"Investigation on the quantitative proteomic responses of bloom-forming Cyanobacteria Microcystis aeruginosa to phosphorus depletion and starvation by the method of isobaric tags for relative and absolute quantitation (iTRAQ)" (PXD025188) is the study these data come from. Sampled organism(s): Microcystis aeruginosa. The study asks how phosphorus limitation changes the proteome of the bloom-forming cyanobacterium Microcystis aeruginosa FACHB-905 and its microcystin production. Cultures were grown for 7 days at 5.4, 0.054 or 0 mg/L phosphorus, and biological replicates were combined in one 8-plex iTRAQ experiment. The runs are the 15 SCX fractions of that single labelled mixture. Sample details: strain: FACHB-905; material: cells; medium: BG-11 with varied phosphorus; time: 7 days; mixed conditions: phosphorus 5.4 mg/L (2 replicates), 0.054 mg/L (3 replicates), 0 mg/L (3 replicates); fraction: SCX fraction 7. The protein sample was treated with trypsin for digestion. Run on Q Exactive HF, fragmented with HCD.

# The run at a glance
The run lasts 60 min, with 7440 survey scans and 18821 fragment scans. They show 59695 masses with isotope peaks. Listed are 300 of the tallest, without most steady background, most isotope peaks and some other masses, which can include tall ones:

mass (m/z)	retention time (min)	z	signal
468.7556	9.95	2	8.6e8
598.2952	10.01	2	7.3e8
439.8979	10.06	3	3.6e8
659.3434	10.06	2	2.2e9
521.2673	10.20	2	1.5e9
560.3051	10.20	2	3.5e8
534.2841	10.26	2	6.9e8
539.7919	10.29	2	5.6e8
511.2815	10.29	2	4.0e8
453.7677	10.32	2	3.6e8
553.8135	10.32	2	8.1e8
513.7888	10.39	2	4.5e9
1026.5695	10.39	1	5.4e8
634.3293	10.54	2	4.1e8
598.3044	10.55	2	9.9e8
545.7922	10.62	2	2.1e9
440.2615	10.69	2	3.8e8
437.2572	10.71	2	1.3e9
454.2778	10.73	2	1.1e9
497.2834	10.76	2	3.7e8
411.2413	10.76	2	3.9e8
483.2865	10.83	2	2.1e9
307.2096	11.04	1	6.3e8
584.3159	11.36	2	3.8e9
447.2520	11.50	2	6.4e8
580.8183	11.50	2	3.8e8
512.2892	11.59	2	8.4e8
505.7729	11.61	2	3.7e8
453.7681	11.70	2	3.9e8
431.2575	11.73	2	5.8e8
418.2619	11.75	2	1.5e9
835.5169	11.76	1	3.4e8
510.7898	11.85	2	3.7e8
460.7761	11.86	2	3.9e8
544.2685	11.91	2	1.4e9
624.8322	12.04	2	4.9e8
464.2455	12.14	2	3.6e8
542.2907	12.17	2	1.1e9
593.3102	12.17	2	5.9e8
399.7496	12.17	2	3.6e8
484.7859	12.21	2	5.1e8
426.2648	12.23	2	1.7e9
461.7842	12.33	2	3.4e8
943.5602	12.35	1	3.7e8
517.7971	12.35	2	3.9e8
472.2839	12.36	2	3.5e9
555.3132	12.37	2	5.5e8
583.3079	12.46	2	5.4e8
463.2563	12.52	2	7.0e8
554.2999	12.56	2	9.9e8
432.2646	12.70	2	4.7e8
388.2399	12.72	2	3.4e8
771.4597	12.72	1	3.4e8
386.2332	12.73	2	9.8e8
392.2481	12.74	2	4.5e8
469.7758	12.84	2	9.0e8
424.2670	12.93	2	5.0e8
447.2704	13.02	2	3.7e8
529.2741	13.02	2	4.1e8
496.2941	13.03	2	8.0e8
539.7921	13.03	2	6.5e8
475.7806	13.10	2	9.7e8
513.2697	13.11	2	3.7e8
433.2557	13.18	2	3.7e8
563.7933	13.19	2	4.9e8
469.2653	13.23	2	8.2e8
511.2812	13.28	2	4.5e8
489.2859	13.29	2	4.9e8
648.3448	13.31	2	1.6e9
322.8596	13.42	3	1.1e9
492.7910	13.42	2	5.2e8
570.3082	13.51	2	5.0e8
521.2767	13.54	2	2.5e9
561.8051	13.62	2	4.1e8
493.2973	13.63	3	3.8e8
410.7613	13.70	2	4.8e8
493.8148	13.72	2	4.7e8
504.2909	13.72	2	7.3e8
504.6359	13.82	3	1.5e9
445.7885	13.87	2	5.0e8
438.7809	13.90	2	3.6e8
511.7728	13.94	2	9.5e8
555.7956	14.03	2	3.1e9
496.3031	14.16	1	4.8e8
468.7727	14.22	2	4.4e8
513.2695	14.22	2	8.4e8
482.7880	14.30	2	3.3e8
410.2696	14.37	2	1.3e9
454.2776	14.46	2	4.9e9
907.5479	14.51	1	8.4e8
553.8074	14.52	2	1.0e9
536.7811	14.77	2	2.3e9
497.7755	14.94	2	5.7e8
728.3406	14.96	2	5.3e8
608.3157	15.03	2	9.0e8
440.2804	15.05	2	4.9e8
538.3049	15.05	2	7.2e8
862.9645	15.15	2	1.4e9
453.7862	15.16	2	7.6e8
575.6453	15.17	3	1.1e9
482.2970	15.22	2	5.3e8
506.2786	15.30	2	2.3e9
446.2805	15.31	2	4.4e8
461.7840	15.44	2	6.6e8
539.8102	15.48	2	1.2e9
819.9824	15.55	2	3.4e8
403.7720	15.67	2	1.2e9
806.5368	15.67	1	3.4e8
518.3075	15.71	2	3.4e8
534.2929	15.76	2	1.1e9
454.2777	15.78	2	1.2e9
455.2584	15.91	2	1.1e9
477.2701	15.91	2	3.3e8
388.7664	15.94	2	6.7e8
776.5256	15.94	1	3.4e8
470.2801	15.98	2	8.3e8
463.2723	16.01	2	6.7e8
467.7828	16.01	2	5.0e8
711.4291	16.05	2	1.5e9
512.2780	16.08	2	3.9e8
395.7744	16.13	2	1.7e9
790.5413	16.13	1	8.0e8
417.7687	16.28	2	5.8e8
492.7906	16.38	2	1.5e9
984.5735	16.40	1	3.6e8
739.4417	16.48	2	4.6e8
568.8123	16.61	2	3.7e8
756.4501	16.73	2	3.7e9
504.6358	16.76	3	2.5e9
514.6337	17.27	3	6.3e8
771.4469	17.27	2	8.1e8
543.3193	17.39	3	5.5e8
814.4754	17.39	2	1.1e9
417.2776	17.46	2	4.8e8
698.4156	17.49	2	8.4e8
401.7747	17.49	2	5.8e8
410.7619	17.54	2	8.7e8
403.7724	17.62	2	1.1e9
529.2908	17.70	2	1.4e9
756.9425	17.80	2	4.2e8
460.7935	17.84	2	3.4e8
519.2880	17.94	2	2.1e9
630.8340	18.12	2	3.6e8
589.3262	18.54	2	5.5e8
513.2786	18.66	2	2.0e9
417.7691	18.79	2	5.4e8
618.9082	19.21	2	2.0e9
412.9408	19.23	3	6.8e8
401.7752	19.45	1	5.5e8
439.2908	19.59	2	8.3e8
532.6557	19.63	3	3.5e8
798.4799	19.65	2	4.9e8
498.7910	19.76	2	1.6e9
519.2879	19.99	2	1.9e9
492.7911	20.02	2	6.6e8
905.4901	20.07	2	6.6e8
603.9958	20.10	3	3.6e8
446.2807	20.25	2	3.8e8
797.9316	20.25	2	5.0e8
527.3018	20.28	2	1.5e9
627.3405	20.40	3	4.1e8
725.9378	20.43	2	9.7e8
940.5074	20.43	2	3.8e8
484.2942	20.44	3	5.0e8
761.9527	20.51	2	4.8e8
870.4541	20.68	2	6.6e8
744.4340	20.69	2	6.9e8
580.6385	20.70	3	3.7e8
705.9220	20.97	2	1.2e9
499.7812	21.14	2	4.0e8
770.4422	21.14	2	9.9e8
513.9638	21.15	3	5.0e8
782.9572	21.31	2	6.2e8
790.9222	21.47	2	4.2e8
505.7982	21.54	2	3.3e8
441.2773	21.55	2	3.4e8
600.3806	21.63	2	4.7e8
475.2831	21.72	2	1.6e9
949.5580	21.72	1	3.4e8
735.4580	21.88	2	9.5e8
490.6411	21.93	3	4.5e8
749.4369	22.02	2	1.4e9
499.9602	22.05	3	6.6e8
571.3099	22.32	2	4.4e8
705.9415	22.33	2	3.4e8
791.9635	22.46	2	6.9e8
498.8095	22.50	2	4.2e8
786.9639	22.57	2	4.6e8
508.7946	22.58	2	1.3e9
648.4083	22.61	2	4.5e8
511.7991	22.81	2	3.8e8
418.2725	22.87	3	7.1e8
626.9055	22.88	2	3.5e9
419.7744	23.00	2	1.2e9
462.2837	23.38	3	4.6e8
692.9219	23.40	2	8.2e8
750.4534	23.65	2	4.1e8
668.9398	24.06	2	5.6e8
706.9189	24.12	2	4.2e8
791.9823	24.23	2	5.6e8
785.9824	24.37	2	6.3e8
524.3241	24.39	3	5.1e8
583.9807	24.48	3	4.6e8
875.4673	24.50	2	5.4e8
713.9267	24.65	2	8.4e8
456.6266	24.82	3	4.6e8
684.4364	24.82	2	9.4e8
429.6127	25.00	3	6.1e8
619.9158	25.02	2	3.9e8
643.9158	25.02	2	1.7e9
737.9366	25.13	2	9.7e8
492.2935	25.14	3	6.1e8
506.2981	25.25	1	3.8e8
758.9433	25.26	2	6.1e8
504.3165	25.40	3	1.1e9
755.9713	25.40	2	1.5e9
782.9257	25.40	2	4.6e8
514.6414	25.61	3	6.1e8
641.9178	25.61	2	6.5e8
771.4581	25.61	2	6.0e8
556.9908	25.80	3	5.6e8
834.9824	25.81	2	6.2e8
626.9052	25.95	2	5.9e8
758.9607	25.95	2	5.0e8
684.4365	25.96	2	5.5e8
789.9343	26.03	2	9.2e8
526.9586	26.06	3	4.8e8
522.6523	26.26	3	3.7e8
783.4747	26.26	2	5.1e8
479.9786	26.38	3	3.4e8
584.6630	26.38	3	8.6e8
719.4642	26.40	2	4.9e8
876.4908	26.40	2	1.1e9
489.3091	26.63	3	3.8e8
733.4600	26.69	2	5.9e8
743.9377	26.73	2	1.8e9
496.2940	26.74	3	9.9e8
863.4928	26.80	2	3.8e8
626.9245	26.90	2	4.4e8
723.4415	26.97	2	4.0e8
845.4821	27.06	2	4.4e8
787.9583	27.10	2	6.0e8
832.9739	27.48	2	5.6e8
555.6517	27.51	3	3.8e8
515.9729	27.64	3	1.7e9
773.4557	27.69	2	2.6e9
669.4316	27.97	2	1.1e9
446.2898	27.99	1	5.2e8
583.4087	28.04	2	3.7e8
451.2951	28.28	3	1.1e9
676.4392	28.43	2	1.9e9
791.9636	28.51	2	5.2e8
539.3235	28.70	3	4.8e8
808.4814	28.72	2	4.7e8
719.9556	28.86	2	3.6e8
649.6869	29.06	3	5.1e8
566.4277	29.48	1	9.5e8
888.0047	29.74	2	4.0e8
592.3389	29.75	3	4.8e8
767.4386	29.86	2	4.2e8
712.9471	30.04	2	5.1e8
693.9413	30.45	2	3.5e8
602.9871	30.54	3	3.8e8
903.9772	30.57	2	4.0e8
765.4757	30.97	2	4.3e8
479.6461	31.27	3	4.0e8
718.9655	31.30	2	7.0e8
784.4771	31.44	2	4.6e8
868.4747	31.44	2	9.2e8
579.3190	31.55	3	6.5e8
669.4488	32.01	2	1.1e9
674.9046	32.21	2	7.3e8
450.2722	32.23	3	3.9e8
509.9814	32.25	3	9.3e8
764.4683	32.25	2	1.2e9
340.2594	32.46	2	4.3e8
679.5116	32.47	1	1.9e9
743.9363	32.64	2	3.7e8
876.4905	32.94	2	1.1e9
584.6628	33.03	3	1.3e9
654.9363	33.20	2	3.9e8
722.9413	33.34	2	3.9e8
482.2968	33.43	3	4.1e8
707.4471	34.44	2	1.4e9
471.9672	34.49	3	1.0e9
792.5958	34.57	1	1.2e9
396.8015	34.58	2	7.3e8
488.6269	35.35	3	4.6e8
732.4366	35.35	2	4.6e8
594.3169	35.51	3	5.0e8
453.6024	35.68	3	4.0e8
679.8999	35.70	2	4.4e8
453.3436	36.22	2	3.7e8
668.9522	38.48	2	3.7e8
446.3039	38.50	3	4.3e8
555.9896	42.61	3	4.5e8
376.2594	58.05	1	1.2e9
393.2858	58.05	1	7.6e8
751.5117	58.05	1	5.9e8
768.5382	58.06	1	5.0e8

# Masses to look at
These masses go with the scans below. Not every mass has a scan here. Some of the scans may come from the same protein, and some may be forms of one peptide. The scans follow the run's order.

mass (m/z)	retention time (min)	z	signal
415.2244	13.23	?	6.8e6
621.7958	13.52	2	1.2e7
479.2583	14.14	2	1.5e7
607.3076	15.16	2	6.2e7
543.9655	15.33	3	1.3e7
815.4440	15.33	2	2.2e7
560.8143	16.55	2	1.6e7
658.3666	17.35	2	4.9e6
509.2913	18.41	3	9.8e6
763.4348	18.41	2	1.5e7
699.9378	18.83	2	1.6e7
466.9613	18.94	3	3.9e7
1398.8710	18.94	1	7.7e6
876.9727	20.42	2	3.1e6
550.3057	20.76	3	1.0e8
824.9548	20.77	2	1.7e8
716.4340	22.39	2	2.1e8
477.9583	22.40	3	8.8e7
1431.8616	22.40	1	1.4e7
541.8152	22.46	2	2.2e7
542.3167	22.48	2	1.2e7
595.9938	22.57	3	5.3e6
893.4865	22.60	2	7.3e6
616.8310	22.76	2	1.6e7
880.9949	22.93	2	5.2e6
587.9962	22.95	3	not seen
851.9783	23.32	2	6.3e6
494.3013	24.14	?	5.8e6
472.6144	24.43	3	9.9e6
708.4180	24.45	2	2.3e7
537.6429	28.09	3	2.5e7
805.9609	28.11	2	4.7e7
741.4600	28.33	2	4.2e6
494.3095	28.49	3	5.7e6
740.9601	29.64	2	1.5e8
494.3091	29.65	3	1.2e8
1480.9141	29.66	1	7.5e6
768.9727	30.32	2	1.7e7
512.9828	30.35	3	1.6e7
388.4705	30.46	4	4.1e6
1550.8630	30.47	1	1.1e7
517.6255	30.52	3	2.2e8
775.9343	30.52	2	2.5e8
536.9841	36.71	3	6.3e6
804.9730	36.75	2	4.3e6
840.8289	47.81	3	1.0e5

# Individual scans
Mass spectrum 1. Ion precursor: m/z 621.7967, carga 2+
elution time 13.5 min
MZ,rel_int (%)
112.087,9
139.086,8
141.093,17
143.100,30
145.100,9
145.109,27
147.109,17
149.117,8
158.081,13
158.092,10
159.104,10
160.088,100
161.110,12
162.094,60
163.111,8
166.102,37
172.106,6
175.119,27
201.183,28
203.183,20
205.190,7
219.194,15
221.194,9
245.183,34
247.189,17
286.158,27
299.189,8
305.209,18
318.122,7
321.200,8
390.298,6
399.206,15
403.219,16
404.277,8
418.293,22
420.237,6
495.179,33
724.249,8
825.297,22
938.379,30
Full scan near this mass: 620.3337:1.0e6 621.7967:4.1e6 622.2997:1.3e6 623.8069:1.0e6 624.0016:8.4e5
Potential peptides: {"[iTRAQ8plex]-ITNDC[Carbamidomethyl]C[Carbamidomethyl]R": 0.75, "something unlisted": 0.25}
From: AAA+ ATPase domain-containing protein (MAE_46660, B0JUP0), if the peptide is right
Fragment matches: 112.087 is immonium R-NH3, 158.092 is y_1-NH3+, 175.119 is y_1+, 318.122 is y_2-NH3+, 390.298 is a_1+, 418.293 is b_1+, 495.179 is y_3+, 724.249 is y_5+, 825.297 is y_6+

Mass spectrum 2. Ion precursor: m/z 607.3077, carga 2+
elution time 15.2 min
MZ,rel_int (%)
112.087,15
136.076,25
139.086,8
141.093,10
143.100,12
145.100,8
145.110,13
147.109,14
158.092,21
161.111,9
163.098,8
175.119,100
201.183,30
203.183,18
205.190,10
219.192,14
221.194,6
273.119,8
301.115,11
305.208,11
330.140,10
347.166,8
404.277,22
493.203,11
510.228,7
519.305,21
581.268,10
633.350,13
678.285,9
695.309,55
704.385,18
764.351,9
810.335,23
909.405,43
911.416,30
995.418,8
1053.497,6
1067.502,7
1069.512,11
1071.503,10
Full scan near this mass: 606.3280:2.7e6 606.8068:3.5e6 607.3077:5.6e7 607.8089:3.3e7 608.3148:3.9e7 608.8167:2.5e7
Potential peptides: {"[iTRAQ8plex]-VDNAYGDR": 0.99}
From: Glycine dehydrogenase (decarboxylating) (gcvP, B0JQ00)
Fragment matches: 112.087 is immonium R-NH3, 136.076 is immonium Y, 158.092 is y_1-NH3+, 175.119 is y_1+, 273.119 is y_2-NH3+, 301.115 is internal DNA, 330.140 is y_3-NH3+, 347.166 is y_3+, 404.277 is b_1+, 493.203 is y_4-NH3+, 510.228 is y_4+, 519.305 is b_2+, 581.268 is y_5+, 633.350 is b_3+, 678.285 is y_6-NH3+, 695.309 is y_6+, 704.385 is b_4+, 810.335 is y_7+

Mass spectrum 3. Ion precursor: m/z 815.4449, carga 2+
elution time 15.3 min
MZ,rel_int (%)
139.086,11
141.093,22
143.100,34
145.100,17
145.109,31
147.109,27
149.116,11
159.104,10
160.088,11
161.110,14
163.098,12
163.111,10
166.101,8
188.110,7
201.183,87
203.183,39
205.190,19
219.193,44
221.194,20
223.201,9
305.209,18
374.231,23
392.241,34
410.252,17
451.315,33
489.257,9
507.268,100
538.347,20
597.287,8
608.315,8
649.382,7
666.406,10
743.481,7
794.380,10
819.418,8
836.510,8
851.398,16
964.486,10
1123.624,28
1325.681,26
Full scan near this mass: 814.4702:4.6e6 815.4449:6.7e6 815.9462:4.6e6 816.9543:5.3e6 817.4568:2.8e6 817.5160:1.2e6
Potential peptides: {"[iTRAQ8plex]-SN[Deamidated]TGEGIQSK[iTRAQ8plex]": 0.99}
From: Periplasmic binding protein (MAE_32490, B0JLP7)
Fragment matches: 305.209 is cleaved tag, 392.241 is b_1+, 451.315 is y_1+, 489.257 is b_2-H2O+, 507.268 is b_2+, 538.347 is y_2+, 608.315 is b_3+, 649.382 is y_3-NH3+, 666.406 is y_3+, 794.380 is b_5+, 836.510 is y_5+, 851.398 is b_6+, 964.486 is b_7+, 1123.624 is y_8+

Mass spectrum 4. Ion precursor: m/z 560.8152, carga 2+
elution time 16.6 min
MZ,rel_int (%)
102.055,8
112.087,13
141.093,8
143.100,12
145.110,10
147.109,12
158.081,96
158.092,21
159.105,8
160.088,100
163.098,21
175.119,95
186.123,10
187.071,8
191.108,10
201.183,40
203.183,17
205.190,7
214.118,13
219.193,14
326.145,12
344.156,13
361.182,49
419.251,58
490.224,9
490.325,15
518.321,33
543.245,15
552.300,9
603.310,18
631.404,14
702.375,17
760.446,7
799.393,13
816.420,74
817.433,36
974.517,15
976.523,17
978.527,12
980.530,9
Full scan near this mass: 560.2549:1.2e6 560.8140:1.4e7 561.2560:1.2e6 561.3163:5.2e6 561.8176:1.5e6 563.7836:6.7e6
Potential peptides: {"[iTRAQ8plex]-NVLEGER": 0.98}
From: Circadian clock oscillator protein KaiC (kaiC, B0JLH3)
Fragment matches: 102.055 is immonium E, 112.087 is immonium R-NH3, 158.092 is y_1-NH3+, 175.119 is y_1+, 344.156 is y_3-NH3+, 361.182 is y_3+, 419.251 is b_1+, 490.224 is y_4+, 490.325 is a_2+, 518.321 is b_2+, 552.300 is p-NH3++, 603.310 is y_5+, 631.404 is b_3+, 702.375 is y_6+, 760.446 is b_4+

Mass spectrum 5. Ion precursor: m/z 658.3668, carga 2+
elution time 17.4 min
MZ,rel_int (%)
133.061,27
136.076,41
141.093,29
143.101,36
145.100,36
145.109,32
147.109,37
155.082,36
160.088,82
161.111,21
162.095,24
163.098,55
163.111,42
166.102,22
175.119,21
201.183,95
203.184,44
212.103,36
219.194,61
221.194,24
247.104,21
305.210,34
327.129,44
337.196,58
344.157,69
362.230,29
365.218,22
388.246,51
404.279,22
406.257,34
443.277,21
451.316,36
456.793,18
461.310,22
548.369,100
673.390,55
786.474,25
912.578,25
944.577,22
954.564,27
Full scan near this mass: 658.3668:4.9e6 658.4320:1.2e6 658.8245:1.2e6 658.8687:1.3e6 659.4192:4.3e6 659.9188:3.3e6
Potential peptides: {"[iTRAQ8plex]-RPDIVSPGGN": 0.99}
From: Allophycocyanin alpha chain (apcA, B0JRU9)
Fragment matches: 133.061 is y_1+, 212.103 is internal PGG, 247.104 is y_3+, 327.129 is y_4-NH3+, 344.157 is y_4+, 443.277 is b_5++, 461.310 is b_1+, 673.390 is b_3+, 786.474 is b_4+, 954.564 is b_6-H2O+

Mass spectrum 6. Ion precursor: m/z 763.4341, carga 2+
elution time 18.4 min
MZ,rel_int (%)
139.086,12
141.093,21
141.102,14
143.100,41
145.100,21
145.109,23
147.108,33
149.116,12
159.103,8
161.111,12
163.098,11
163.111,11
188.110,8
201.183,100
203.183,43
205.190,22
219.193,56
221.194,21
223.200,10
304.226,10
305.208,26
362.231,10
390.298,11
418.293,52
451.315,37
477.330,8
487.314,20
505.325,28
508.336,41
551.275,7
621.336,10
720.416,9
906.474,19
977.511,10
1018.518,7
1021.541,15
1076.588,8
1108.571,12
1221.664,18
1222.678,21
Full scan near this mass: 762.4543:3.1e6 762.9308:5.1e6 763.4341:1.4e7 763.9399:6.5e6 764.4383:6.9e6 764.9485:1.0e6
Potential peptides: {"[iTRAQ8plex]-LSPETAN[Deamidated]GK[iTRAQ8plex]": 0.98}
From: Glycine dehydrogenase (decarboxylating) (gcvP, B0JQ00)
Fragment matches: 305.208 is cleaved tag, 390.298 is a_1+, 418.293 is b_1+, 451.315 is y_1+, 477.330 is a_2+, 487.314 is b_2-H2O+, 505.325 is b_2+, 508.336 is y_2+, 906.474 is y_6-H2O+, 1018.518 is b_7+, 1021.541 is y_7+, 1108.571 is y_8+

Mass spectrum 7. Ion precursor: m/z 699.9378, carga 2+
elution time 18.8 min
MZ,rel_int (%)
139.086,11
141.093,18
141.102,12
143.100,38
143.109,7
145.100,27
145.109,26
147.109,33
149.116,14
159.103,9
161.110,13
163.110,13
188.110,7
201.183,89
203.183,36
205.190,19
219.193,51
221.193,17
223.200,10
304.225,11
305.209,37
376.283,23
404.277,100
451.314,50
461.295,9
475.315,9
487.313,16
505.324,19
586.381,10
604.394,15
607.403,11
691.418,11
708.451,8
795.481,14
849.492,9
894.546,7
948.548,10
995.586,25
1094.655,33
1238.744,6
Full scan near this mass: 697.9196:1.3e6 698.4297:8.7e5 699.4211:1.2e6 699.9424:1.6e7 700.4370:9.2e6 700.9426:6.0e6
Potential peptides: {"[iTRAQ8plex]-VTVSTGVK[iTRAQ8plex]": 0.99}
From: Glycine dehydrogenase (decarboxylating) (gcvP, B0JQ00)
Fragment matches: 305.209 is cleaved tag, 376.283 is a_1+, 404.277 is b_1+, 451.314 is y_1+, 487.313 is b_2-H2O+, 505.324 is b_2+, 586.381 is b_3-H2O+, 604.394 is b_3+, 607.403 is y_3+, 691.418 is b_4+, 708.451 is y_4+, 795.481 is y_5+, 849.492 is b_6+, 894.546 is y_6+, 948.548 is b_7+, 995.586 is y_7+

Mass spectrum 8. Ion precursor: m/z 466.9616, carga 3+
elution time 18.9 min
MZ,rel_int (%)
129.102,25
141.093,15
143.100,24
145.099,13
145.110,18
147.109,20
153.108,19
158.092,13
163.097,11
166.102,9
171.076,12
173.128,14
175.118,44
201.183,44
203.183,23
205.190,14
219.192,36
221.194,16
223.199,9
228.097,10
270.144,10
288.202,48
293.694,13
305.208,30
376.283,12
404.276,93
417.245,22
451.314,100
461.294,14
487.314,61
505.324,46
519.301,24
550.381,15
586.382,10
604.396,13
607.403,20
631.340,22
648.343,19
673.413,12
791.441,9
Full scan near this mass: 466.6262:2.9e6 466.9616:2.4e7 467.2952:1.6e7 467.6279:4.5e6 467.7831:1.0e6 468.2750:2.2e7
Same neutral mass as scan 7, at another charge and at about the same time. The peaks in common include scan 7's b_1+, b_2+, b_3+, y_1+ and y_3+.
Potential peptides: {"[iTRAQ8plex]-VTVSTGVK[iTRAQ8plex]": 0.99}
From: Glycine dehydrogenase (decarboxylating) (gcvP, B0JQ00)
Fragment matches: 305.208 is cleaved tag, 376.283 is a_1+, 404.276 is b_1+, 451.314 is y_1+, 487.314 is b_2-H2O+, 505.324 is b_2+, 550.381 is y_2+, 586.382 is b_3-H2O+, 604.396 is b_3+, 607.403 is y_3+, 673.413 is b_4-H2O+

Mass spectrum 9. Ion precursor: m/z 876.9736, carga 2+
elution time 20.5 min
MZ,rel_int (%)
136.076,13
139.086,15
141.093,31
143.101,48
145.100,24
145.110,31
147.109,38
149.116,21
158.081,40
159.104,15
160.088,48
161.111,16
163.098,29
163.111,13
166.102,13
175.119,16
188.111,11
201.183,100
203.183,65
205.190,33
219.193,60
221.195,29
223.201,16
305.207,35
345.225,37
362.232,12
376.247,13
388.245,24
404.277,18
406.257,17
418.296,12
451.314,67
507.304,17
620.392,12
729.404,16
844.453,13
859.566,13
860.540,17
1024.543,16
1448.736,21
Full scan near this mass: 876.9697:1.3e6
Potential peptides: {"[iTRAQ8plex]-TTLTSTDYDK[iTRAQ8plex]": 0.70, "something unlisted": 0.30}
From: Phosphate acetyltransferase (MAE_60960, B0JK64), if the peptide is right
Fragment matches: 136.076 is immonium Y, 406.257 is b_1+, 451.314 is y_1+, 507.304 is b_2+, 620.392 is b_3+, 729.404 is y_3+, 1024.543 is b_7+

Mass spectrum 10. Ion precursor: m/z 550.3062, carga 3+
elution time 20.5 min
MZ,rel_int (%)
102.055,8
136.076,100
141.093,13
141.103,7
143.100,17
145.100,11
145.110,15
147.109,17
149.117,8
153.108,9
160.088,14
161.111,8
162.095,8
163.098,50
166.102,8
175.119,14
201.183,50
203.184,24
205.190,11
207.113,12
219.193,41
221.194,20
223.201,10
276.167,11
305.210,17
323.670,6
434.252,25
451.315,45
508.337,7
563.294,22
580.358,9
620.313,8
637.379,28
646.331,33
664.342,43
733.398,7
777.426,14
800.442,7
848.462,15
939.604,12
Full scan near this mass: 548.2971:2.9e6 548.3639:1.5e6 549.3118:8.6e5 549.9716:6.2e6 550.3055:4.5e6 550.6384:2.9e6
Potential peptides: {"[iTRAQ8plex]-EETIAYGEK[iTRAQ8plex] at M+1": 0.99}
From: Argininosuccinate synthase (argG, B0JM14)
Fragment matches: 102.055 is immonium E, 136.076 is immonium Y, 305.210 is cleaved tag, 434.252 is b_1+, 451.315 is y_1+, 563.294 is b_2+, 580.358 is y_2+, 637.379 is y_3+, 646.331 is b_3-H2O+, 664.342 is b_3+, 777.426 is b_4+, 800.442 is y_4+, 848.462 is b_5+

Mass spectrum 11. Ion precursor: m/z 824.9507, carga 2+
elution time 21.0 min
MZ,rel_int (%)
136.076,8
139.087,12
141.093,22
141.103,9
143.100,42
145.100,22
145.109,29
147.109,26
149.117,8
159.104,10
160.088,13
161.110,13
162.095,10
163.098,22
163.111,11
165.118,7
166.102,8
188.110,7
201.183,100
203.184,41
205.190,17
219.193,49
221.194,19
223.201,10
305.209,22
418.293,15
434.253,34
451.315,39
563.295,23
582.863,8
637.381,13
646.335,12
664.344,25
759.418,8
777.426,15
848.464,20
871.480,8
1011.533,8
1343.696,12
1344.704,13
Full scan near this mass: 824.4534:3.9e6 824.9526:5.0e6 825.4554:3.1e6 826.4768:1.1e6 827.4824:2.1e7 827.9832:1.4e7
Potential peptides: {"[iTRAQ8plex]-EETIAYGEK[iTRAQ8plex] at M+1": 0.99}
From: Argininosuccinate synthase (argG, B0JM14)
Fragment matches: 136.076 is immonium Y, 305.209 is cleaved tag, 434.253 is b_1+, 451.315 is y_1+, 563.295 is b_2+, 637.381 is y_3+, 646.335 is b_3-H2O+, 664.344 is b_3+, 759.418 is b_4-H2O+, 777.426 is b_4+, 848.464 is b_5+, 871.480 is y_5+, 1011.533 is b_6+

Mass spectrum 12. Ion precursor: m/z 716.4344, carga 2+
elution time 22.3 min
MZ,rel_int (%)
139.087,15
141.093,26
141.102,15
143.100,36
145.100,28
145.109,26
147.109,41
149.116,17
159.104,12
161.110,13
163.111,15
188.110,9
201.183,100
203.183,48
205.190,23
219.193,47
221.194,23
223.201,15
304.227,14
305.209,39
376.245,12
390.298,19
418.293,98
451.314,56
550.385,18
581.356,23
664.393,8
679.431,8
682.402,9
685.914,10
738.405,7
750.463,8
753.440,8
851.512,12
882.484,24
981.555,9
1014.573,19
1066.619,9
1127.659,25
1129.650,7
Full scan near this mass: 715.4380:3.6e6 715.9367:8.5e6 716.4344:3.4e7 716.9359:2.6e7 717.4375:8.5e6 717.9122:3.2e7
Potential peptides: {"[iTRAQ8plex]-IYTAEVK[iTRAQ8plex]": 0.99}
From: NAD(P)H-quinone oxidoreductase subunit M (ndhM, B0JPD8)
Fragment matches: 305.209 is cleaved tag, 390.298 is a_1+, 418.293 is b_1+, 451.314 is y_1+, 550.385 is y_2+, 581.356 is b_2+, 664.393 is b_3-H2O+, 679.431 is y_3+, 682.402 is b_3+, 750.463 is y_4+, 753.440 is b_4+, 851.512 is y_5+, 882.484 is b_5+, 981.555 is b_6+, 1014.573 is y_6+

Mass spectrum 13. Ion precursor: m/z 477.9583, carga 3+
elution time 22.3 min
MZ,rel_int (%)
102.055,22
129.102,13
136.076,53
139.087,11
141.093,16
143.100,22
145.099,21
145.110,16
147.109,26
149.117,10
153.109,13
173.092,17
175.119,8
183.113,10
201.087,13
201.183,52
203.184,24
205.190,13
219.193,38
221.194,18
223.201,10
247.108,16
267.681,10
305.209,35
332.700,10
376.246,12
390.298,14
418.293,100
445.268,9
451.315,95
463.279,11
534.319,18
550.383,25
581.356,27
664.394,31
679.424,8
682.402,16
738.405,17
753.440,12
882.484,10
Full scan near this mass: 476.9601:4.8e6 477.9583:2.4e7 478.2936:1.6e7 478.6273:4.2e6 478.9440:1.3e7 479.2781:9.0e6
The same neutral mass as scan 12, at another charge and at about the same time. The peaks in common include scan 12's b_1+, b_2+, b_3+, b_4+, b_5+, y_1+, y_2+ and y_3+.
Potential peptides: {"[iTRAQ8plex]-IYTAEVK[iTRAQ8plex]": 0.99}
From: NAD(P)H-quinone oxidoreductase subunit M (ndhM, B0JPD8)
Fragment matches: 102.055 is immonium E, 136.076 is immonium Y, 173.092 is internal TA, 201.087 is internal AE, 305.209 is cleaved tag, 390.298 is a_1+, 418.293 is b_1+, 451.315 is y_1+, 550.383 is y_2+, 581.356 is b_2+, 664.394 is b_3-H2O+, 679.424 is y_3+, 682.402 is b_3+, 753.440 is b_4+, 882.484 is b_5+

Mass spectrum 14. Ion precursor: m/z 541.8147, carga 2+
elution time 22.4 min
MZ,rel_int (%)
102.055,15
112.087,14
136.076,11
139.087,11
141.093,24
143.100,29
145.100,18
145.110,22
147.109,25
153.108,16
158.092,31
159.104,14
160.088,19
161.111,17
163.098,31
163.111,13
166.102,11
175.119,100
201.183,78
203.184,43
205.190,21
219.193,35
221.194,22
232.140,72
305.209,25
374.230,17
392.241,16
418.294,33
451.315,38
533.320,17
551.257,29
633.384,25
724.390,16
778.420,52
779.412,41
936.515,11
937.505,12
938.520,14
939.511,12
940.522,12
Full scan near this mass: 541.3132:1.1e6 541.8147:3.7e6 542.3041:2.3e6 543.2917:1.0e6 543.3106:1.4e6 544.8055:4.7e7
Potential peptides: {"[iTRAQ8plex]-SFANALR": 0.90}
From: Twitching motility protein (pilT, B0JN68)
Fragment matches: 112.087 is immonium R-NH3, 158.092 is y_1-NH3+, 175.119 is y_1+, 392.241 is b_1+, 724.390 is b_4+

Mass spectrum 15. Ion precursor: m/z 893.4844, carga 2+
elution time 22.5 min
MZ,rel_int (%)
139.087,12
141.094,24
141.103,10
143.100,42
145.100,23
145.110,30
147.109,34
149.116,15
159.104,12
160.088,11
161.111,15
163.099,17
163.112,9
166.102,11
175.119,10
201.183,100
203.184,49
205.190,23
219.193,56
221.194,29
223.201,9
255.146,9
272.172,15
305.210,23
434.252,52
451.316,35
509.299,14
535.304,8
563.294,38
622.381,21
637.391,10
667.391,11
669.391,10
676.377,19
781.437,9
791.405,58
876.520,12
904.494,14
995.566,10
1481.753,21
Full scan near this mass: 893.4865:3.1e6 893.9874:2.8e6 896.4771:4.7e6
Potential peptides: {"[iTRAQ8plex]-EELDLTNSQ[Deamidated]K[iTRAQ8plex]": 0.95}
From: dTDP-4-dehydrorhamnose reductase (rfbD, B0JFP6)
Fragment matches: 305.210 is cleaved tag, 434.252 is b_1+, 451.316 is y_1+, 535.304 is a_2+, 563.294 is b_2+, 667.391 is y_3+, 676.377 is b_3+, 781.437 is y_4+, 791.405 is b_4+, 904.494 is b_5+, 995.566 is y_6+

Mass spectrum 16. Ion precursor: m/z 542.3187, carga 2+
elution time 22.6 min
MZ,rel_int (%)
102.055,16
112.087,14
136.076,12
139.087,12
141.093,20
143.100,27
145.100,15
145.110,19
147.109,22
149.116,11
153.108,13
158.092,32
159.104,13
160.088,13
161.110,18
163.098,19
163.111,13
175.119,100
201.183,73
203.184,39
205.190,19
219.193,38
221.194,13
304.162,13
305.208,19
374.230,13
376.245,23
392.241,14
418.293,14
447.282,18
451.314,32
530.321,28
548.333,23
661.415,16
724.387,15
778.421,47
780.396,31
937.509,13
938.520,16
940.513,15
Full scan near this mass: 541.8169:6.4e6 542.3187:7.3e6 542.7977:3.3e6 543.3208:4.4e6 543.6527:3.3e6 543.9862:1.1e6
Potential peptides: {"[iTRAQ8plex]-SFANALR at M+1": 0.95}
From: Twitching motility protein (pilT, B0JN68)
Fragment matches: 112.087 is immonium R-NH3, 158.092 is y_1-NH3+, 175.119 is y_1+, 392.241 is b_1+, 724.387 is b_4+

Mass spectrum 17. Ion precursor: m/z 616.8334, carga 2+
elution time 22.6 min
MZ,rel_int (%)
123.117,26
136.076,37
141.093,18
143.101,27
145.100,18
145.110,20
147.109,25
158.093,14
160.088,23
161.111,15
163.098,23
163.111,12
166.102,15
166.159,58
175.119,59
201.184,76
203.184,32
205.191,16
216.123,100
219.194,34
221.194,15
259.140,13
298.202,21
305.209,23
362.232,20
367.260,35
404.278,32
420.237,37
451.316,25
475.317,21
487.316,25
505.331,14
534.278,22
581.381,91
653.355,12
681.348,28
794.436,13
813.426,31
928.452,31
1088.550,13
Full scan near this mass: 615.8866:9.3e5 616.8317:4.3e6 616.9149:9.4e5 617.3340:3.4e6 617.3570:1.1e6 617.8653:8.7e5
Potential peptides: {"[iTRAQ8plex]-DNFIYTR": 0.99}
From: FAD-dependent oxidoreductase (MAE_38540, B0JPV2)
Fragment matches: 136.076 is immonium Y, 158.093 is y_1-NH3+, 175.119 is y_1+, 259.140 is y_2-NH3+, 305.209 is cleaved tag, 420.237 is b_1+, 534.278 is b_2+, 653.355 is a_3+, 681.348 is b_3+, 794.436 is b_4+, 813.426 is y_6+

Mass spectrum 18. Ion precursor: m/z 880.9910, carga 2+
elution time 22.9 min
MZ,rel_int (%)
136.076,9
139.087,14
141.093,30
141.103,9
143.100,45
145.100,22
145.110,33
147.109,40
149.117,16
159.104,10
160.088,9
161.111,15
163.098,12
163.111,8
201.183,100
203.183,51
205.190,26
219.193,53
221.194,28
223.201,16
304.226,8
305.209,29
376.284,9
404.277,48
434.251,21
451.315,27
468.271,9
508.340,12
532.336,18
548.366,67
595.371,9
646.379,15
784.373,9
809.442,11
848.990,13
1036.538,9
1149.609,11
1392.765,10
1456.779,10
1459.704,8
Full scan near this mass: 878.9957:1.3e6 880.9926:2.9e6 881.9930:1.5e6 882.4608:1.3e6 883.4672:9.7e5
Potential peptides: {"[iTRAQ8plex]-VQNYSM[Oxidation]GLPK[iTRAQ8plex]": 0.99}
From: NAD(P)H-quinone oxidoreductase subunit M (ndhM, B0JPD8)
Fragment matches: 136.076 is immonium Y, 305.209 is cleaved tag, 376.284 is a_1+, 404.277 is b_1+, 451.315 is y_1+, 532.336 is b_2+, 548.366 is y_2+, 646.379 is b_3+, 809.442 is b_4+, 848.990 is p-CH4SO++, 1149.609 is b_8-CH4SO+

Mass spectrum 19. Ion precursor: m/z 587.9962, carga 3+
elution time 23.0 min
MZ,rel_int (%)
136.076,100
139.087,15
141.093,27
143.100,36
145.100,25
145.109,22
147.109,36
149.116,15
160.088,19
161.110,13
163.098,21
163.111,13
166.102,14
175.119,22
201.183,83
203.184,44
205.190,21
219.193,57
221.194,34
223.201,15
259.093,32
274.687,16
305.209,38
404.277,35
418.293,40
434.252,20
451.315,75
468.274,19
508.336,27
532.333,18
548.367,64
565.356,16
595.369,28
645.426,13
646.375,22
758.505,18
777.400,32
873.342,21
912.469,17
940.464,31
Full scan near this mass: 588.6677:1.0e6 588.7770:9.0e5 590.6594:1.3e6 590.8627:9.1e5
Potential peptides: {"[iTRAQ8plex]-VQNYSM[Oxidation]GLPK[iTRAQ8plex] at M+1": 0.98}
From: NAD(P)H-quinone oxidoreductase subunit M (ndhM, B0JPD8)
Fragment matches: 136.076 is immonium Y, 274.687 is y_2++, 305.209 is cleaved tag, 404.277 is b_1+, 451.315 is y_1+, 532.333 is b_2+, 548.367 is y_2+, 646.375 is b_3+

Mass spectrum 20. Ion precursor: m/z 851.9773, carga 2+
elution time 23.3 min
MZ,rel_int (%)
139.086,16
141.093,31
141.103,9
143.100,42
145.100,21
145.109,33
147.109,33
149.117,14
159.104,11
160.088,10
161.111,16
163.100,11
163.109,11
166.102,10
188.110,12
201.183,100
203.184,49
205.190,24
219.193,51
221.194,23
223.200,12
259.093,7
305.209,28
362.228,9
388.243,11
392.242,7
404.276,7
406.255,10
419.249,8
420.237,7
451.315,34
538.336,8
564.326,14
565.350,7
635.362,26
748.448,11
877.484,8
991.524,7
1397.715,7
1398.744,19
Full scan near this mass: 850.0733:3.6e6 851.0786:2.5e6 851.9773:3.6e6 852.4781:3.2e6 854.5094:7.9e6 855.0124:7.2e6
Potential peptides: {"[iTRAQ8plex]-TSAAIENFNK[iTRAQ8plex]": 0.99}
From: Tetratricopeptide repeat protein (MAE_02370, B0JM42)
Fragment matches: 305.209 is cleaved tag, 406.255 is b_1+, 451.315 is y_1+, 564.326 is b_3+, 565.350 is y_2+, 635.362 is b_4+, 748.448 is b_5+, 877.484 is b_6+, 991.524 is b_7+

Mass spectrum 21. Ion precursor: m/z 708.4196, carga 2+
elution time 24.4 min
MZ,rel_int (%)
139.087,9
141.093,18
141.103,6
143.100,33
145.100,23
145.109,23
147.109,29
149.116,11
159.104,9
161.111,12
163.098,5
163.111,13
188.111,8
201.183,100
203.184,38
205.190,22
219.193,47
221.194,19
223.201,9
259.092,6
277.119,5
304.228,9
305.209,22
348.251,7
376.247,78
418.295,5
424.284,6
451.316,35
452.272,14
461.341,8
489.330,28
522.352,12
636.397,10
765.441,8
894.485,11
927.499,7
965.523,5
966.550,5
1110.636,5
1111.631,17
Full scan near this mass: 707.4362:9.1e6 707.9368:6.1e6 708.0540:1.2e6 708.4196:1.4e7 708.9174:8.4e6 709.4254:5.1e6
Potential peptides: {"[iTRAQ8plex]-AIFEEAK[iTRAQ8plex]": 0.99}
From: dTDP-4-dehydrorhamnose reductase (rfbD, B0JFP6)
Fragment matches: 305.209 is cleaved tag, 348.251 is a_1+, 376.247 is b_1+, 451.316 is y_1+, 461.341 is a_2+, 489.330 is b_2+, 522.352 is y_2+, 636.397 is b_3+, 765.441 is b_4+, 894.485 is b_5+, 927.499 is y_5+, 965.523 is b_6+

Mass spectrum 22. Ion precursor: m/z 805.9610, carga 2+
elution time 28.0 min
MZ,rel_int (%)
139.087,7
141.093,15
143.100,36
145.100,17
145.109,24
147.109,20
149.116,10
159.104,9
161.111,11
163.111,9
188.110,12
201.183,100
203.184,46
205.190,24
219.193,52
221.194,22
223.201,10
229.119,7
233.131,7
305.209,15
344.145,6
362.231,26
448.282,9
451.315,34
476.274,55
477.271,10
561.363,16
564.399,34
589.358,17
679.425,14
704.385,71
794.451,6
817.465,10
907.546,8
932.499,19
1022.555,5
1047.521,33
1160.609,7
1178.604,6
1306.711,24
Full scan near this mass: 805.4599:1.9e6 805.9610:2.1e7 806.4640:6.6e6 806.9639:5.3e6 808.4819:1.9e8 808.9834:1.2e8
Potential peptides: {"[iTRAQ8plex]-GNIDIN[Deamidated]DLK[iTRAQ8plex]": 0.99}
From: Glycine dehydrogenase (decarboxylating) (gcvP, B0JQ00)
Fragment matches: 229.119 is internal ID, 305.209 is cleaved tag, 344.145 is internal DIN[Deamidated], 362.231 is b_1+, 448.282 is a_2+, 451.315 is y_1+, 476.274 is b_2+, 561.363 is a_3+, 564.399 is y_2+, 589.358 is b_3+, 679.425 is y_3+, 704.385 is b_4+, 794.451 is y_4+, 817.465 is b_5+, 932.499 is b_6+, 1022.555 is y_6+, 1047.521 is b_7+, 1160.609 is b_8+

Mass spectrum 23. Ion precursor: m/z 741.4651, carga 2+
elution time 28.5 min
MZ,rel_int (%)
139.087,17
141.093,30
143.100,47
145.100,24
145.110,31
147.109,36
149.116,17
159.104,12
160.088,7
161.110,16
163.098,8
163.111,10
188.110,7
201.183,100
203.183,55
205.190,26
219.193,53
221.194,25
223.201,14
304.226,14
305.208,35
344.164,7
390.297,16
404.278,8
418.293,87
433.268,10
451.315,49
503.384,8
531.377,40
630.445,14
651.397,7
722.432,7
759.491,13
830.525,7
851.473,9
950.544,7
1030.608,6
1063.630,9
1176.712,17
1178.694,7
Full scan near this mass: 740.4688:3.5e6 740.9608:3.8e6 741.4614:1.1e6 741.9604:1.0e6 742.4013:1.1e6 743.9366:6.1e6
Potential peptides: {"[iTRAQ8plex]-LLVEAAEK[iTRAQ8plex] at M+1": 0.99}
From: Argininosuccinate synthase (argG, B0JM14)
Fragment matches: 390.297 is a_1+, 418.293 is b_1+, 451.315 is y_1+, 503.384 is a_2+, 531.377 is b_2+, 630.445 is b_3+, 651.397 is y_3+, 722.432 is y_4+, 759.491 is b_4+, 830.525 is b_5+, 851.473 is y_5+, 950.544 is y_6+, 1030.608 is b_7+, 1063.630 is y_7+

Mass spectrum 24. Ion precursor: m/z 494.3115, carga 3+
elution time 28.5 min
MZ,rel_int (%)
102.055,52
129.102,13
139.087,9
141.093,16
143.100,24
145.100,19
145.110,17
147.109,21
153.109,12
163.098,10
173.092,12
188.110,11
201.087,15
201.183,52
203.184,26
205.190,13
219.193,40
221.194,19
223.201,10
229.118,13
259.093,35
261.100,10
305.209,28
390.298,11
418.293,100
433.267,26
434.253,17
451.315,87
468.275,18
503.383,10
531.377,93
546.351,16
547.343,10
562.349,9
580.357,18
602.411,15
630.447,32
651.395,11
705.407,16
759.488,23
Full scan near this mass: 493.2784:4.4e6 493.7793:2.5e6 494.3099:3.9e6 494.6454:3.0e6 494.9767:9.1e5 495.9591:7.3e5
Potential peptides: {"[iTRAQ8plex]-LLVEAAEK[iTRAQ8plex]": 0.99}
From: Argininosuccinate synthase (argG, B0JM14)
Fragment matches: 102.055 is immonium E, 173.092 is internal EA-CO, 201.087 is internal EA, 229.118 is internal VE, 305.209 is cleaved tag, 390.298 is a_1+, 418.293 is b_1+, 451.315 is y_1+, 503.383 is a_2+, 531.377 is b_2+, 562.349 is y_2-H2O+, 580.357 is y_2+, 630.447 is b_3+, 651.395 is y_3+, 705.407 is y_4-NH3+, 759.488 is b_4+

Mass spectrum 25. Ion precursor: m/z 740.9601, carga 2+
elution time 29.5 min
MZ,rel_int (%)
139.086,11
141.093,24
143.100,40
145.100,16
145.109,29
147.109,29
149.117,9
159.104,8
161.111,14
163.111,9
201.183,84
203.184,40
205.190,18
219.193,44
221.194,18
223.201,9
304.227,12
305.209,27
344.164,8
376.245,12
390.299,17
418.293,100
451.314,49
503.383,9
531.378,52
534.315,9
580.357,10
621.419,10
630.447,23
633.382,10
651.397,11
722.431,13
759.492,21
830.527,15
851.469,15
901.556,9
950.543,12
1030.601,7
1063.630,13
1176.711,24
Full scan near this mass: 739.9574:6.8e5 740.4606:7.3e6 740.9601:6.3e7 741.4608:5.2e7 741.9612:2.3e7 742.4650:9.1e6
Same neutral mass as scan 24, at another charge. Shared peaks include scan 24's b_1+, b_2+, b_3+, b_4+, y_1+, y_2+ and y_3+.
Potential peptides: {"[iTRAQ8plex]-LLVEAAEK[iTRAQ8plex]": 0.99}
From: Argininosuccinate synthase (argG, B0JM14)
Fragment matches: 305.209 is cleaved tag, 390.299 is a_1+, 418.293 is b_1+, 451.314 is y_1+, 503.383 is a_2+, 531.378 is b_2+, 580.357 is y_2+, 630.447 is b_3+, 633.382 is y_3-H2O+, 651.397 is y_3+, 722.431 is y_4+, 759.492 is b_4+, 830.527 is b_5+, 851.469 is y_5+, 901.556 is b_6+, 950.543 is y_6+, 1030.601 is b_7+, 1063.630 is y_7+

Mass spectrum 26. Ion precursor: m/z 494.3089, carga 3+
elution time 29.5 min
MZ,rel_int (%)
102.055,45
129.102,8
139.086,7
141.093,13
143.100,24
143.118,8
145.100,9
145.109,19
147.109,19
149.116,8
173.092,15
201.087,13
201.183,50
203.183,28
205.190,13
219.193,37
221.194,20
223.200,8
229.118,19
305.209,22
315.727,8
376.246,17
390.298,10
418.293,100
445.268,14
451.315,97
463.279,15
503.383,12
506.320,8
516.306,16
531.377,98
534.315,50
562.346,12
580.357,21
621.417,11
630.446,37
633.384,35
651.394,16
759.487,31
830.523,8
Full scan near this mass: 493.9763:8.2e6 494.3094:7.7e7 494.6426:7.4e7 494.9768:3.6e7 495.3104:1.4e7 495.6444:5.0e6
The same neutral mass as scan 25, at another charge and at about the same time. The peaks in common include scan 25's b_1+, b_2+, b_3+, b_4+, b_5+, y_1+, y_2+ and y_3+.
Potential peptides: {"[iTRAQ8plex]-LLVEAAEK[iTRAQ8plex]": 0.99}
From: Argininosuccinate synthase (argG, B0JM14)
Fragment matches: 102.055 is immonium E, 173.092 is internal EA-CO, 201.087 is internal EA, 229.118 is internal VE, 305.209 is cleaved tag, 390.298 is a_1+, 418.293 is b_1+, 451.315 is y_1+, 503.383 is a_2+, 531.377 is b_2+, 562.346 is y_2-H2O+, 580.357 is y_2+, 630.446 is b_3+, 633.384 is y_3-H2O+, 651.394 is y_3+, 759.487 is b_4+, 830.523 is b_5+

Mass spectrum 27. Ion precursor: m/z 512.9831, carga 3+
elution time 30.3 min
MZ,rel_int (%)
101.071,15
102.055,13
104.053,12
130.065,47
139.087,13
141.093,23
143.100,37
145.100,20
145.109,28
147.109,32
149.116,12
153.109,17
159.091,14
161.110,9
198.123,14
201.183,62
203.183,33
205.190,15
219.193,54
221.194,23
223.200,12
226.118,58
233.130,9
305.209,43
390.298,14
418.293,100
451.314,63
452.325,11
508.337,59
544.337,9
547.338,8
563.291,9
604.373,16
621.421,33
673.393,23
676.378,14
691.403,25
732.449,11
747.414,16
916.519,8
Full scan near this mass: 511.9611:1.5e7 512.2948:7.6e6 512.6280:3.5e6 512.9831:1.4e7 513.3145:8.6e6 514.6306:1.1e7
Potential peptides: {"[iTRAQ8plex]-IWSPQLGK[iTRAQ8plex]": 0.95}
From: FAD-dependent oxidoreductase (MAE_38540, B0JPV2)
Fragment matches: 101.071 is immonium Q, 159.091 is immonium W, 305.209 is cleaved tag, 390.298 is a_1+, 418.293 is b_1+, 451.314 is y_1+, 508.337 is y_2+, 604.373 is b_2+, 621.421 is y_3+, 673.393 is b_3-H2O+, 691.403 is b_3+, 732.449 is y_4-NH3+, 916.519 is b_5+

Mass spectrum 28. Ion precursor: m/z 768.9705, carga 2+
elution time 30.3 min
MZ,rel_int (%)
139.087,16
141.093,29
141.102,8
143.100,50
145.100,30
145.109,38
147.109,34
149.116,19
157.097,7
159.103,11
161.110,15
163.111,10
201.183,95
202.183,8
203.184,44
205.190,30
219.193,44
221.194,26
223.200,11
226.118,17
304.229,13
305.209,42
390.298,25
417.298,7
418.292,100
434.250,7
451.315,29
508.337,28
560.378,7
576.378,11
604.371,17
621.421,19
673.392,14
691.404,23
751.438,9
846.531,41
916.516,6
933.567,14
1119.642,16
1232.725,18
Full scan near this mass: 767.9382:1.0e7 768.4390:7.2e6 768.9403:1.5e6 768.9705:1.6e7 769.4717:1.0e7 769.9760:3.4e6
Same neutral mass as scan 27, in a different charge state and at about the same time. The peaks in common include scan 27's b_1+, b_2+, b_3+, b_5+, y_1+, y_2+ and y_3+.
Potential peptides: {"[iTRAQ8plex]-IWSPQLGK[iTRAQ8plex]": 0.90}
From: FAD-dependent oxidoreductase (MAE_38540, B0JPV2)
Fragment matches: 305.209 is cleaved tag, 390.298 is a_1+, 418.292 is b_1+, 451.315 is y_1+, 508.337 is y_2+, 576.378 is a_2+, 604.371 is b_2+, 621.421 is y_3+, 673.392 is b_3-H2O+, 691.404 is b_3+, 846.531 is y_5+, 916.516 is b_5+, 933.567 is y_6+, 1119.642 is y_7+

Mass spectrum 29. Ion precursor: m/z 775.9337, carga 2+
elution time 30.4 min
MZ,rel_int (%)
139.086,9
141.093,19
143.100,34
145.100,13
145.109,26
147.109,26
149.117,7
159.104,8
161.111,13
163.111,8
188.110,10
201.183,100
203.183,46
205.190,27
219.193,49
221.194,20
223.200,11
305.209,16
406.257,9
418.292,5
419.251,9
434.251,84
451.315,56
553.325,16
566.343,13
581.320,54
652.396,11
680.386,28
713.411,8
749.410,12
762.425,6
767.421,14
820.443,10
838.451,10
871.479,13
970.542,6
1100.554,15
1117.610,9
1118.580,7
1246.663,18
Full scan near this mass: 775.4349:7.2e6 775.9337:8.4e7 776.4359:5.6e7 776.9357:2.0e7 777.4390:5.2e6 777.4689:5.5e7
Potential peptides: {"[iTRAQ8plex]-EFVSAFDK[iTRAQ8plex]": 0.99}
From: Periplasmic binding protein (MAE_32490, B0JLP7)
Fragment matches: 305.209 is cleaved tag, 406.257 is a_1+, 434.251 is b_1+, 451.315 is y_1+, 553.325 is a_2+, 566.343 is y_2+, 581.320 is b_2+, 652.396 is a_3+, 680.386 is b_3+, 713.411 is y_3+, 749.410 is b_4-H2O+, 767.421 is b_4+, 820.443 is b_5-H2O+, 838.451 is b_5+, 871.479 is y_5+, 970.542 is y_6+, 1100.554 is b_7+, 1117.610 is y_7+

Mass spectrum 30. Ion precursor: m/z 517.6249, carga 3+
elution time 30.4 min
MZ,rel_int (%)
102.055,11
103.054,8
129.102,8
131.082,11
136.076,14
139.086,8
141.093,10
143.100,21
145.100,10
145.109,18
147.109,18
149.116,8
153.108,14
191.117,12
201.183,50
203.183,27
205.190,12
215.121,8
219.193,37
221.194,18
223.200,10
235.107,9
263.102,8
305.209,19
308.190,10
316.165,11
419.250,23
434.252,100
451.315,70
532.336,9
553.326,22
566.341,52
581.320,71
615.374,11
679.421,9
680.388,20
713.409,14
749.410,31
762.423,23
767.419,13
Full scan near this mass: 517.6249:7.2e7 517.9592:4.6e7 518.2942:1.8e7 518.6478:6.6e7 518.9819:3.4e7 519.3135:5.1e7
Same neutral mass as scan 29, at another charge and at about the same time. Recurring here: scan 29's b_1+, b_2+, b_3+, b_4+, y_1+, y_2+ and y_3+.
Potential peptides: {"[iTRAQ8plex]-EFVSAFDK[iTRAQ8plex]": 0.99}
From: Periplasmic binding protein (MAE_32490, B0JLP7)
Fragment matches: 102.055 is immonium E, 235.107 is internal FD-CO, 263.102 is internal FD, 305.209 is cleaved tag, 434.252 is b_1+, 451.315 is y_1+, 553.326 is a_2+, 566.341 is y_2+, 581.320 is b_2+, 680.388 is b_3+, 713.409 is y_3+, 749.410 is b_4-H2O+, 767.419 is b_4+

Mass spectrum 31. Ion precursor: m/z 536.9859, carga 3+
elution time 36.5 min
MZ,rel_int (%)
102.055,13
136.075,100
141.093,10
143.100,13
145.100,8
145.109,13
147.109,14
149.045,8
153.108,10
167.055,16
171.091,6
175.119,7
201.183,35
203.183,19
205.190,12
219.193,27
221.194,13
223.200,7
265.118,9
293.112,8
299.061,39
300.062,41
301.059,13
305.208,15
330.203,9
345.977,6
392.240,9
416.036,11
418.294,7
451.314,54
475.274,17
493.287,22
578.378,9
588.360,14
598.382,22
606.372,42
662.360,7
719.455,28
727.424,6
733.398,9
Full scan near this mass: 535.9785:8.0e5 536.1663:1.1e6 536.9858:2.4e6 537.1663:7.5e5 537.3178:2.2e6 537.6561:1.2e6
Potential peptides: {"[iTRAQ8plex]-STLLYEFK[iTRAQ8plex]": 0.99}
From: AAA+ ATPase domain-containing protein (MAE_46660, B0JUP0)
Fragment matches: 102.055 is immonium E, 136.075 is immonium Y, 265.118 is internal YE-CO, 293.112 is internal YE, 305.208 is cleaved tag, 392.240 is b_1+, 451.314 is y_1+, 475.274 is b_2-H2O+, 493.287 is b_2+, 578.378 is a_3+, 588.360 is b_3-H2O+, 598.382 is y_2+, 606.372 is b_3+, 719.455 is b_4+, 727.424 is y_3+

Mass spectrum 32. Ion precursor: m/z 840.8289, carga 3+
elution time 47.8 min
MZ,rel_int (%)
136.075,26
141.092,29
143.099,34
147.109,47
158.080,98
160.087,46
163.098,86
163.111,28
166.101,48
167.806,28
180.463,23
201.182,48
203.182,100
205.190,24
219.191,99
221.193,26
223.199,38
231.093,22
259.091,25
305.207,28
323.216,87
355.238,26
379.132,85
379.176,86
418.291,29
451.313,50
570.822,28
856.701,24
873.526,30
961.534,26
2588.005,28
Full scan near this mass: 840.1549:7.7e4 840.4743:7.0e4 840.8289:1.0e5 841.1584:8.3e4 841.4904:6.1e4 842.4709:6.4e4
Potential peptides: none found

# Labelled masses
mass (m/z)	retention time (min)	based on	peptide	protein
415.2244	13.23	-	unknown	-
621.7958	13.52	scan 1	[iTRAQ8plex]-ITNDC[Carbamidomethyl]C[Carbamidomethyl]R (uncertain)	AAA+ ATPase domain-containing protein (B0JUP0), if the peptide is right
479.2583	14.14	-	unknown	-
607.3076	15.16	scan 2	[iTRAQ8plex]-VDNAYGDR	gcvP
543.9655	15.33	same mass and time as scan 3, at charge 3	[iTRAQ8plex]-SN[Deamidated]TGEGIQSK[iTRAQ8plex]	Periplasmic binding protein (B0JLP7)
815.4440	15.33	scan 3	[iTRAQ8plex]-SN[Deamidated]TGEGIQSK[iTRAQ8plex]	Periplasmic binding protein (B0JLP7)
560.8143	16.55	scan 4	[iTRAQ8plex]-NVLEGER	kaiC
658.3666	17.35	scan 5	[iTRAQ8plex]-RPDIVSPGGN	apcA
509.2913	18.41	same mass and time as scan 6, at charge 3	[iTRAQ8plex]-LSPETAN[Deamidated]GK[iTRAQ8plex]	gcvP
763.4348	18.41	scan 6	[iTRAQ8plex]-LSPETAN[Deamidated]GK[iTRAQ8plex]	gcvP
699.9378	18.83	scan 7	[iTRAQ8plex]-VTVSTGVK[iTRAQ8plex]	gcvP
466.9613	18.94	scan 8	[iTRAQ8plex]-VTVSTGVK[iTRAQ8plex]	gcvP
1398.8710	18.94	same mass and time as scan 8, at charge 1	[iTRAQ8plex]-VTVSTGVK[iTRAQ8plex]	gcvP
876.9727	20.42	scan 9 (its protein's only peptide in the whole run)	[iTRAQ8plex]-TTLTSTDYDK[iTRAQ8plex] (uncertain)	Phosphate acetyltransferase (B0JK64), if the peptide is right (rests on one peptide)
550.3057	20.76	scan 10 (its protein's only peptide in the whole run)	[iTRAQ8plex]-EETIAYGEK[iTRAQ8plex] at M+1	argG (rests on one peptide)
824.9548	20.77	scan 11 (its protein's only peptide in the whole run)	[iTRAQ8plex]-EETIAYGEK[iTRAQ8plex] at M+1	argG (rests on one peptide)
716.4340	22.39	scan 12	[iTRAQ8plex]-IYTAEVK[iTRAQ8plex]	ndhM
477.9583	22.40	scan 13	[iTRAQ8plex]-IYTAEVK[iTRAQ8plex]	ndhM
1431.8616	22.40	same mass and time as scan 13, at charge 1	[iTRAQ8plex]-IYTAEVK[iTRAQ8plex]	ndhM
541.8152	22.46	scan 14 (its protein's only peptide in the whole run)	[iTRAQ8plex]-SFANALR	pilT (rests on one peptide)
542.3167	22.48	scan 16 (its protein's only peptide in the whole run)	[iTRAQ8plex]-SFANALR at M+1	pilT (rests on one peptide)
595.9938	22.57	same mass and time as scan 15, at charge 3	[iTRAQ8plex]-EELDLTNSQ[Deamidated]K[iTRAQ8plex]	rfbD
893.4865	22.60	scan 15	[iTRAQ8plex]-EELDLTNSQ[Deamidated]K[iTRAQ8plex]	rfbD
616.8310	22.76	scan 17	[iTRAQ8plex]-DNFIYTR	FAD-dependent oxidoreductase (B0JPV2)
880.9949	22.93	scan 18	[iTRAQ8plex]-VQNYSM[Oxidation]GLPK[iTRAQ8plex]	ndhM
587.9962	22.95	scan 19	[iTRAQ8plex]-VQNYSM[Oxidation]GLPK[iTRAQ8plex] at M+1	ndhM
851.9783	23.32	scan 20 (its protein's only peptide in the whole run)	[iTRAQ8plex]-TSAAIENFNK[iTRAQ8plex]	Tetratricopeptide repeat protein (B0JM42) (rests on one peptide)
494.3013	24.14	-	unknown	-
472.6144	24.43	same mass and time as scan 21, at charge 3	[iTRAQ8plex]-AIFEEAK[iTRAQ8plex]	rfbD
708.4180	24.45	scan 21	[iTRAQ8plex]-AIFEEAK[iTRAQ8plex]	rfbD
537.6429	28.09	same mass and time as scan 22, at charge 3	[iTRAQ8plex]-GNIDIN[Deamidated]DLK[iTRAQ8plex]	gcvP
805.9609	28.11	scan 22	[iTRAQ8plex]-GNIDIN[Deamidated]DLK[iTRAQ8plex]	gcvP
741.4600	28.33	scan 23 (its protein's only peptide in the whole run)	[iTRAQ8plex]-LLVEAAEK[iTRAQ8plex] at M+1	argG (rests on one peptide)
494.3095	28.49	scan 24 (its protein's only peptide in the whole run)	[iTRAQ8plex]-LLVEAAEK[iTRAQ8plex]	argG (rests on one peptide)
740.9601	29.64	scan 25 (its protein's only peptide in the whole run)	[iTRAQ8plex]-LLVEAAEK[iTRAQ8plex]	argG (rests on one peptide)
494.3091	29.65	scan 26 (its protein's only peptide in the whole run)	[iTRAQ8plex]-LLVEAAEK[iTRAQ8plex]	argG (rests on one peptide)
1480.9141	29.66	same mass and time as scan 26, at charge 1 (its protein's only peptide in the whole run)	[iTRAQ8plex]-LLVEAAEK[iTRAQ8plex]	argG (rests on one peptide)
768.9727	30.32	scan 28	[iTRAQ8plex]-IWSPQLGK[iTRAQ8plex]	FAD-dependent oxidoreductase (B0JPV2)
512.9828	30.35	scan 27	[iTRAQ8plex]-IWSPQLGK[iTRAQ8plex]	FAD-dependent oxidoreductase (B0JPV2)
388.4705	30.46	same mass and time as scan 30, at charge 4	[iTRAQ8plex]-EFVSAFDK[iTRAQ8plex]	Periplasmic binding protein (B0JLP7)
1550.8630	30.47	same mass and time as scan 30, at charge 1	[iTRAQ8plex]-EFVSAFDK[iTRAQ8plex]	Periplasmic binding protein (B0JLP7)
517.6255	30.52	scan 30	[iTRAQ8plex]-EFVSAFDK[iTRAQ8plex]	Periplasmic binding protein (B0JLP7)
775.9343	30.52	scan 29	[iTRAQ8plex]-EFVSAFDK[iTRAQ8plex]	Periplasmic binding protein (B0JLP7)
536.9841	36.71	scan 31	[iTRAQ8plex]-STLLYEFK[iTRAQ8plex]	AAA+ ATPase domain-containing protein (B0JUP0)
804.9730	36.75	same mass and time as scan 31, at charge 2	[iTRAQ8plex]-STLLYEFK[iTRAQ8plex]	AAA+ ATPase domain-containing protein (B0JUP0)
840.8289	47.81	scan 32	unknown	-

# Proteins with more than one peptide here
- Scans 2, 6, 7, 8 and 22: 4 peptides of Glycine dehydrogenase (decarboxylating) (gcvP, B0JQ00). These scans cover residues 407-414, 641-649, 757-765 and 961-968 of its 981 residues.
- Scans 3, 29 and 30: 2 peptides of Periplasmic binding protein (MAE_32490, B0JLP7). These scans cover residues 207-214 and 355-364 of its 434 residues.
- Scans 10, 11, 23, 24, 25 and 26: 2 peptides of Argininosuccinate synthase (argG, B0JM14). These scans cover residues 103-110 and 155-163 of its 401 residues.
- Scans 12, 13, 18 and 19: 2 peptides of NAD(P)H-quinone oxidoreductase subunit M (ndhM, B0JPD8). These scans cover residues 12-18 and 98-107 of its 109 residues.
- Scans 15 and 21: 2 peptides of dTDP-4-dehydrorhamnose reductase (rfbD, B0JFP6). These scans cover residues 33-42 and 224-230 of its 291 residues.
- Scans 17, 27 and 28: 2 peptides of FAD-dependent oxidoreductase (MAE_38540, B0JPV2). These scans cover residues 332-339 and 374-380 of its 683 residues.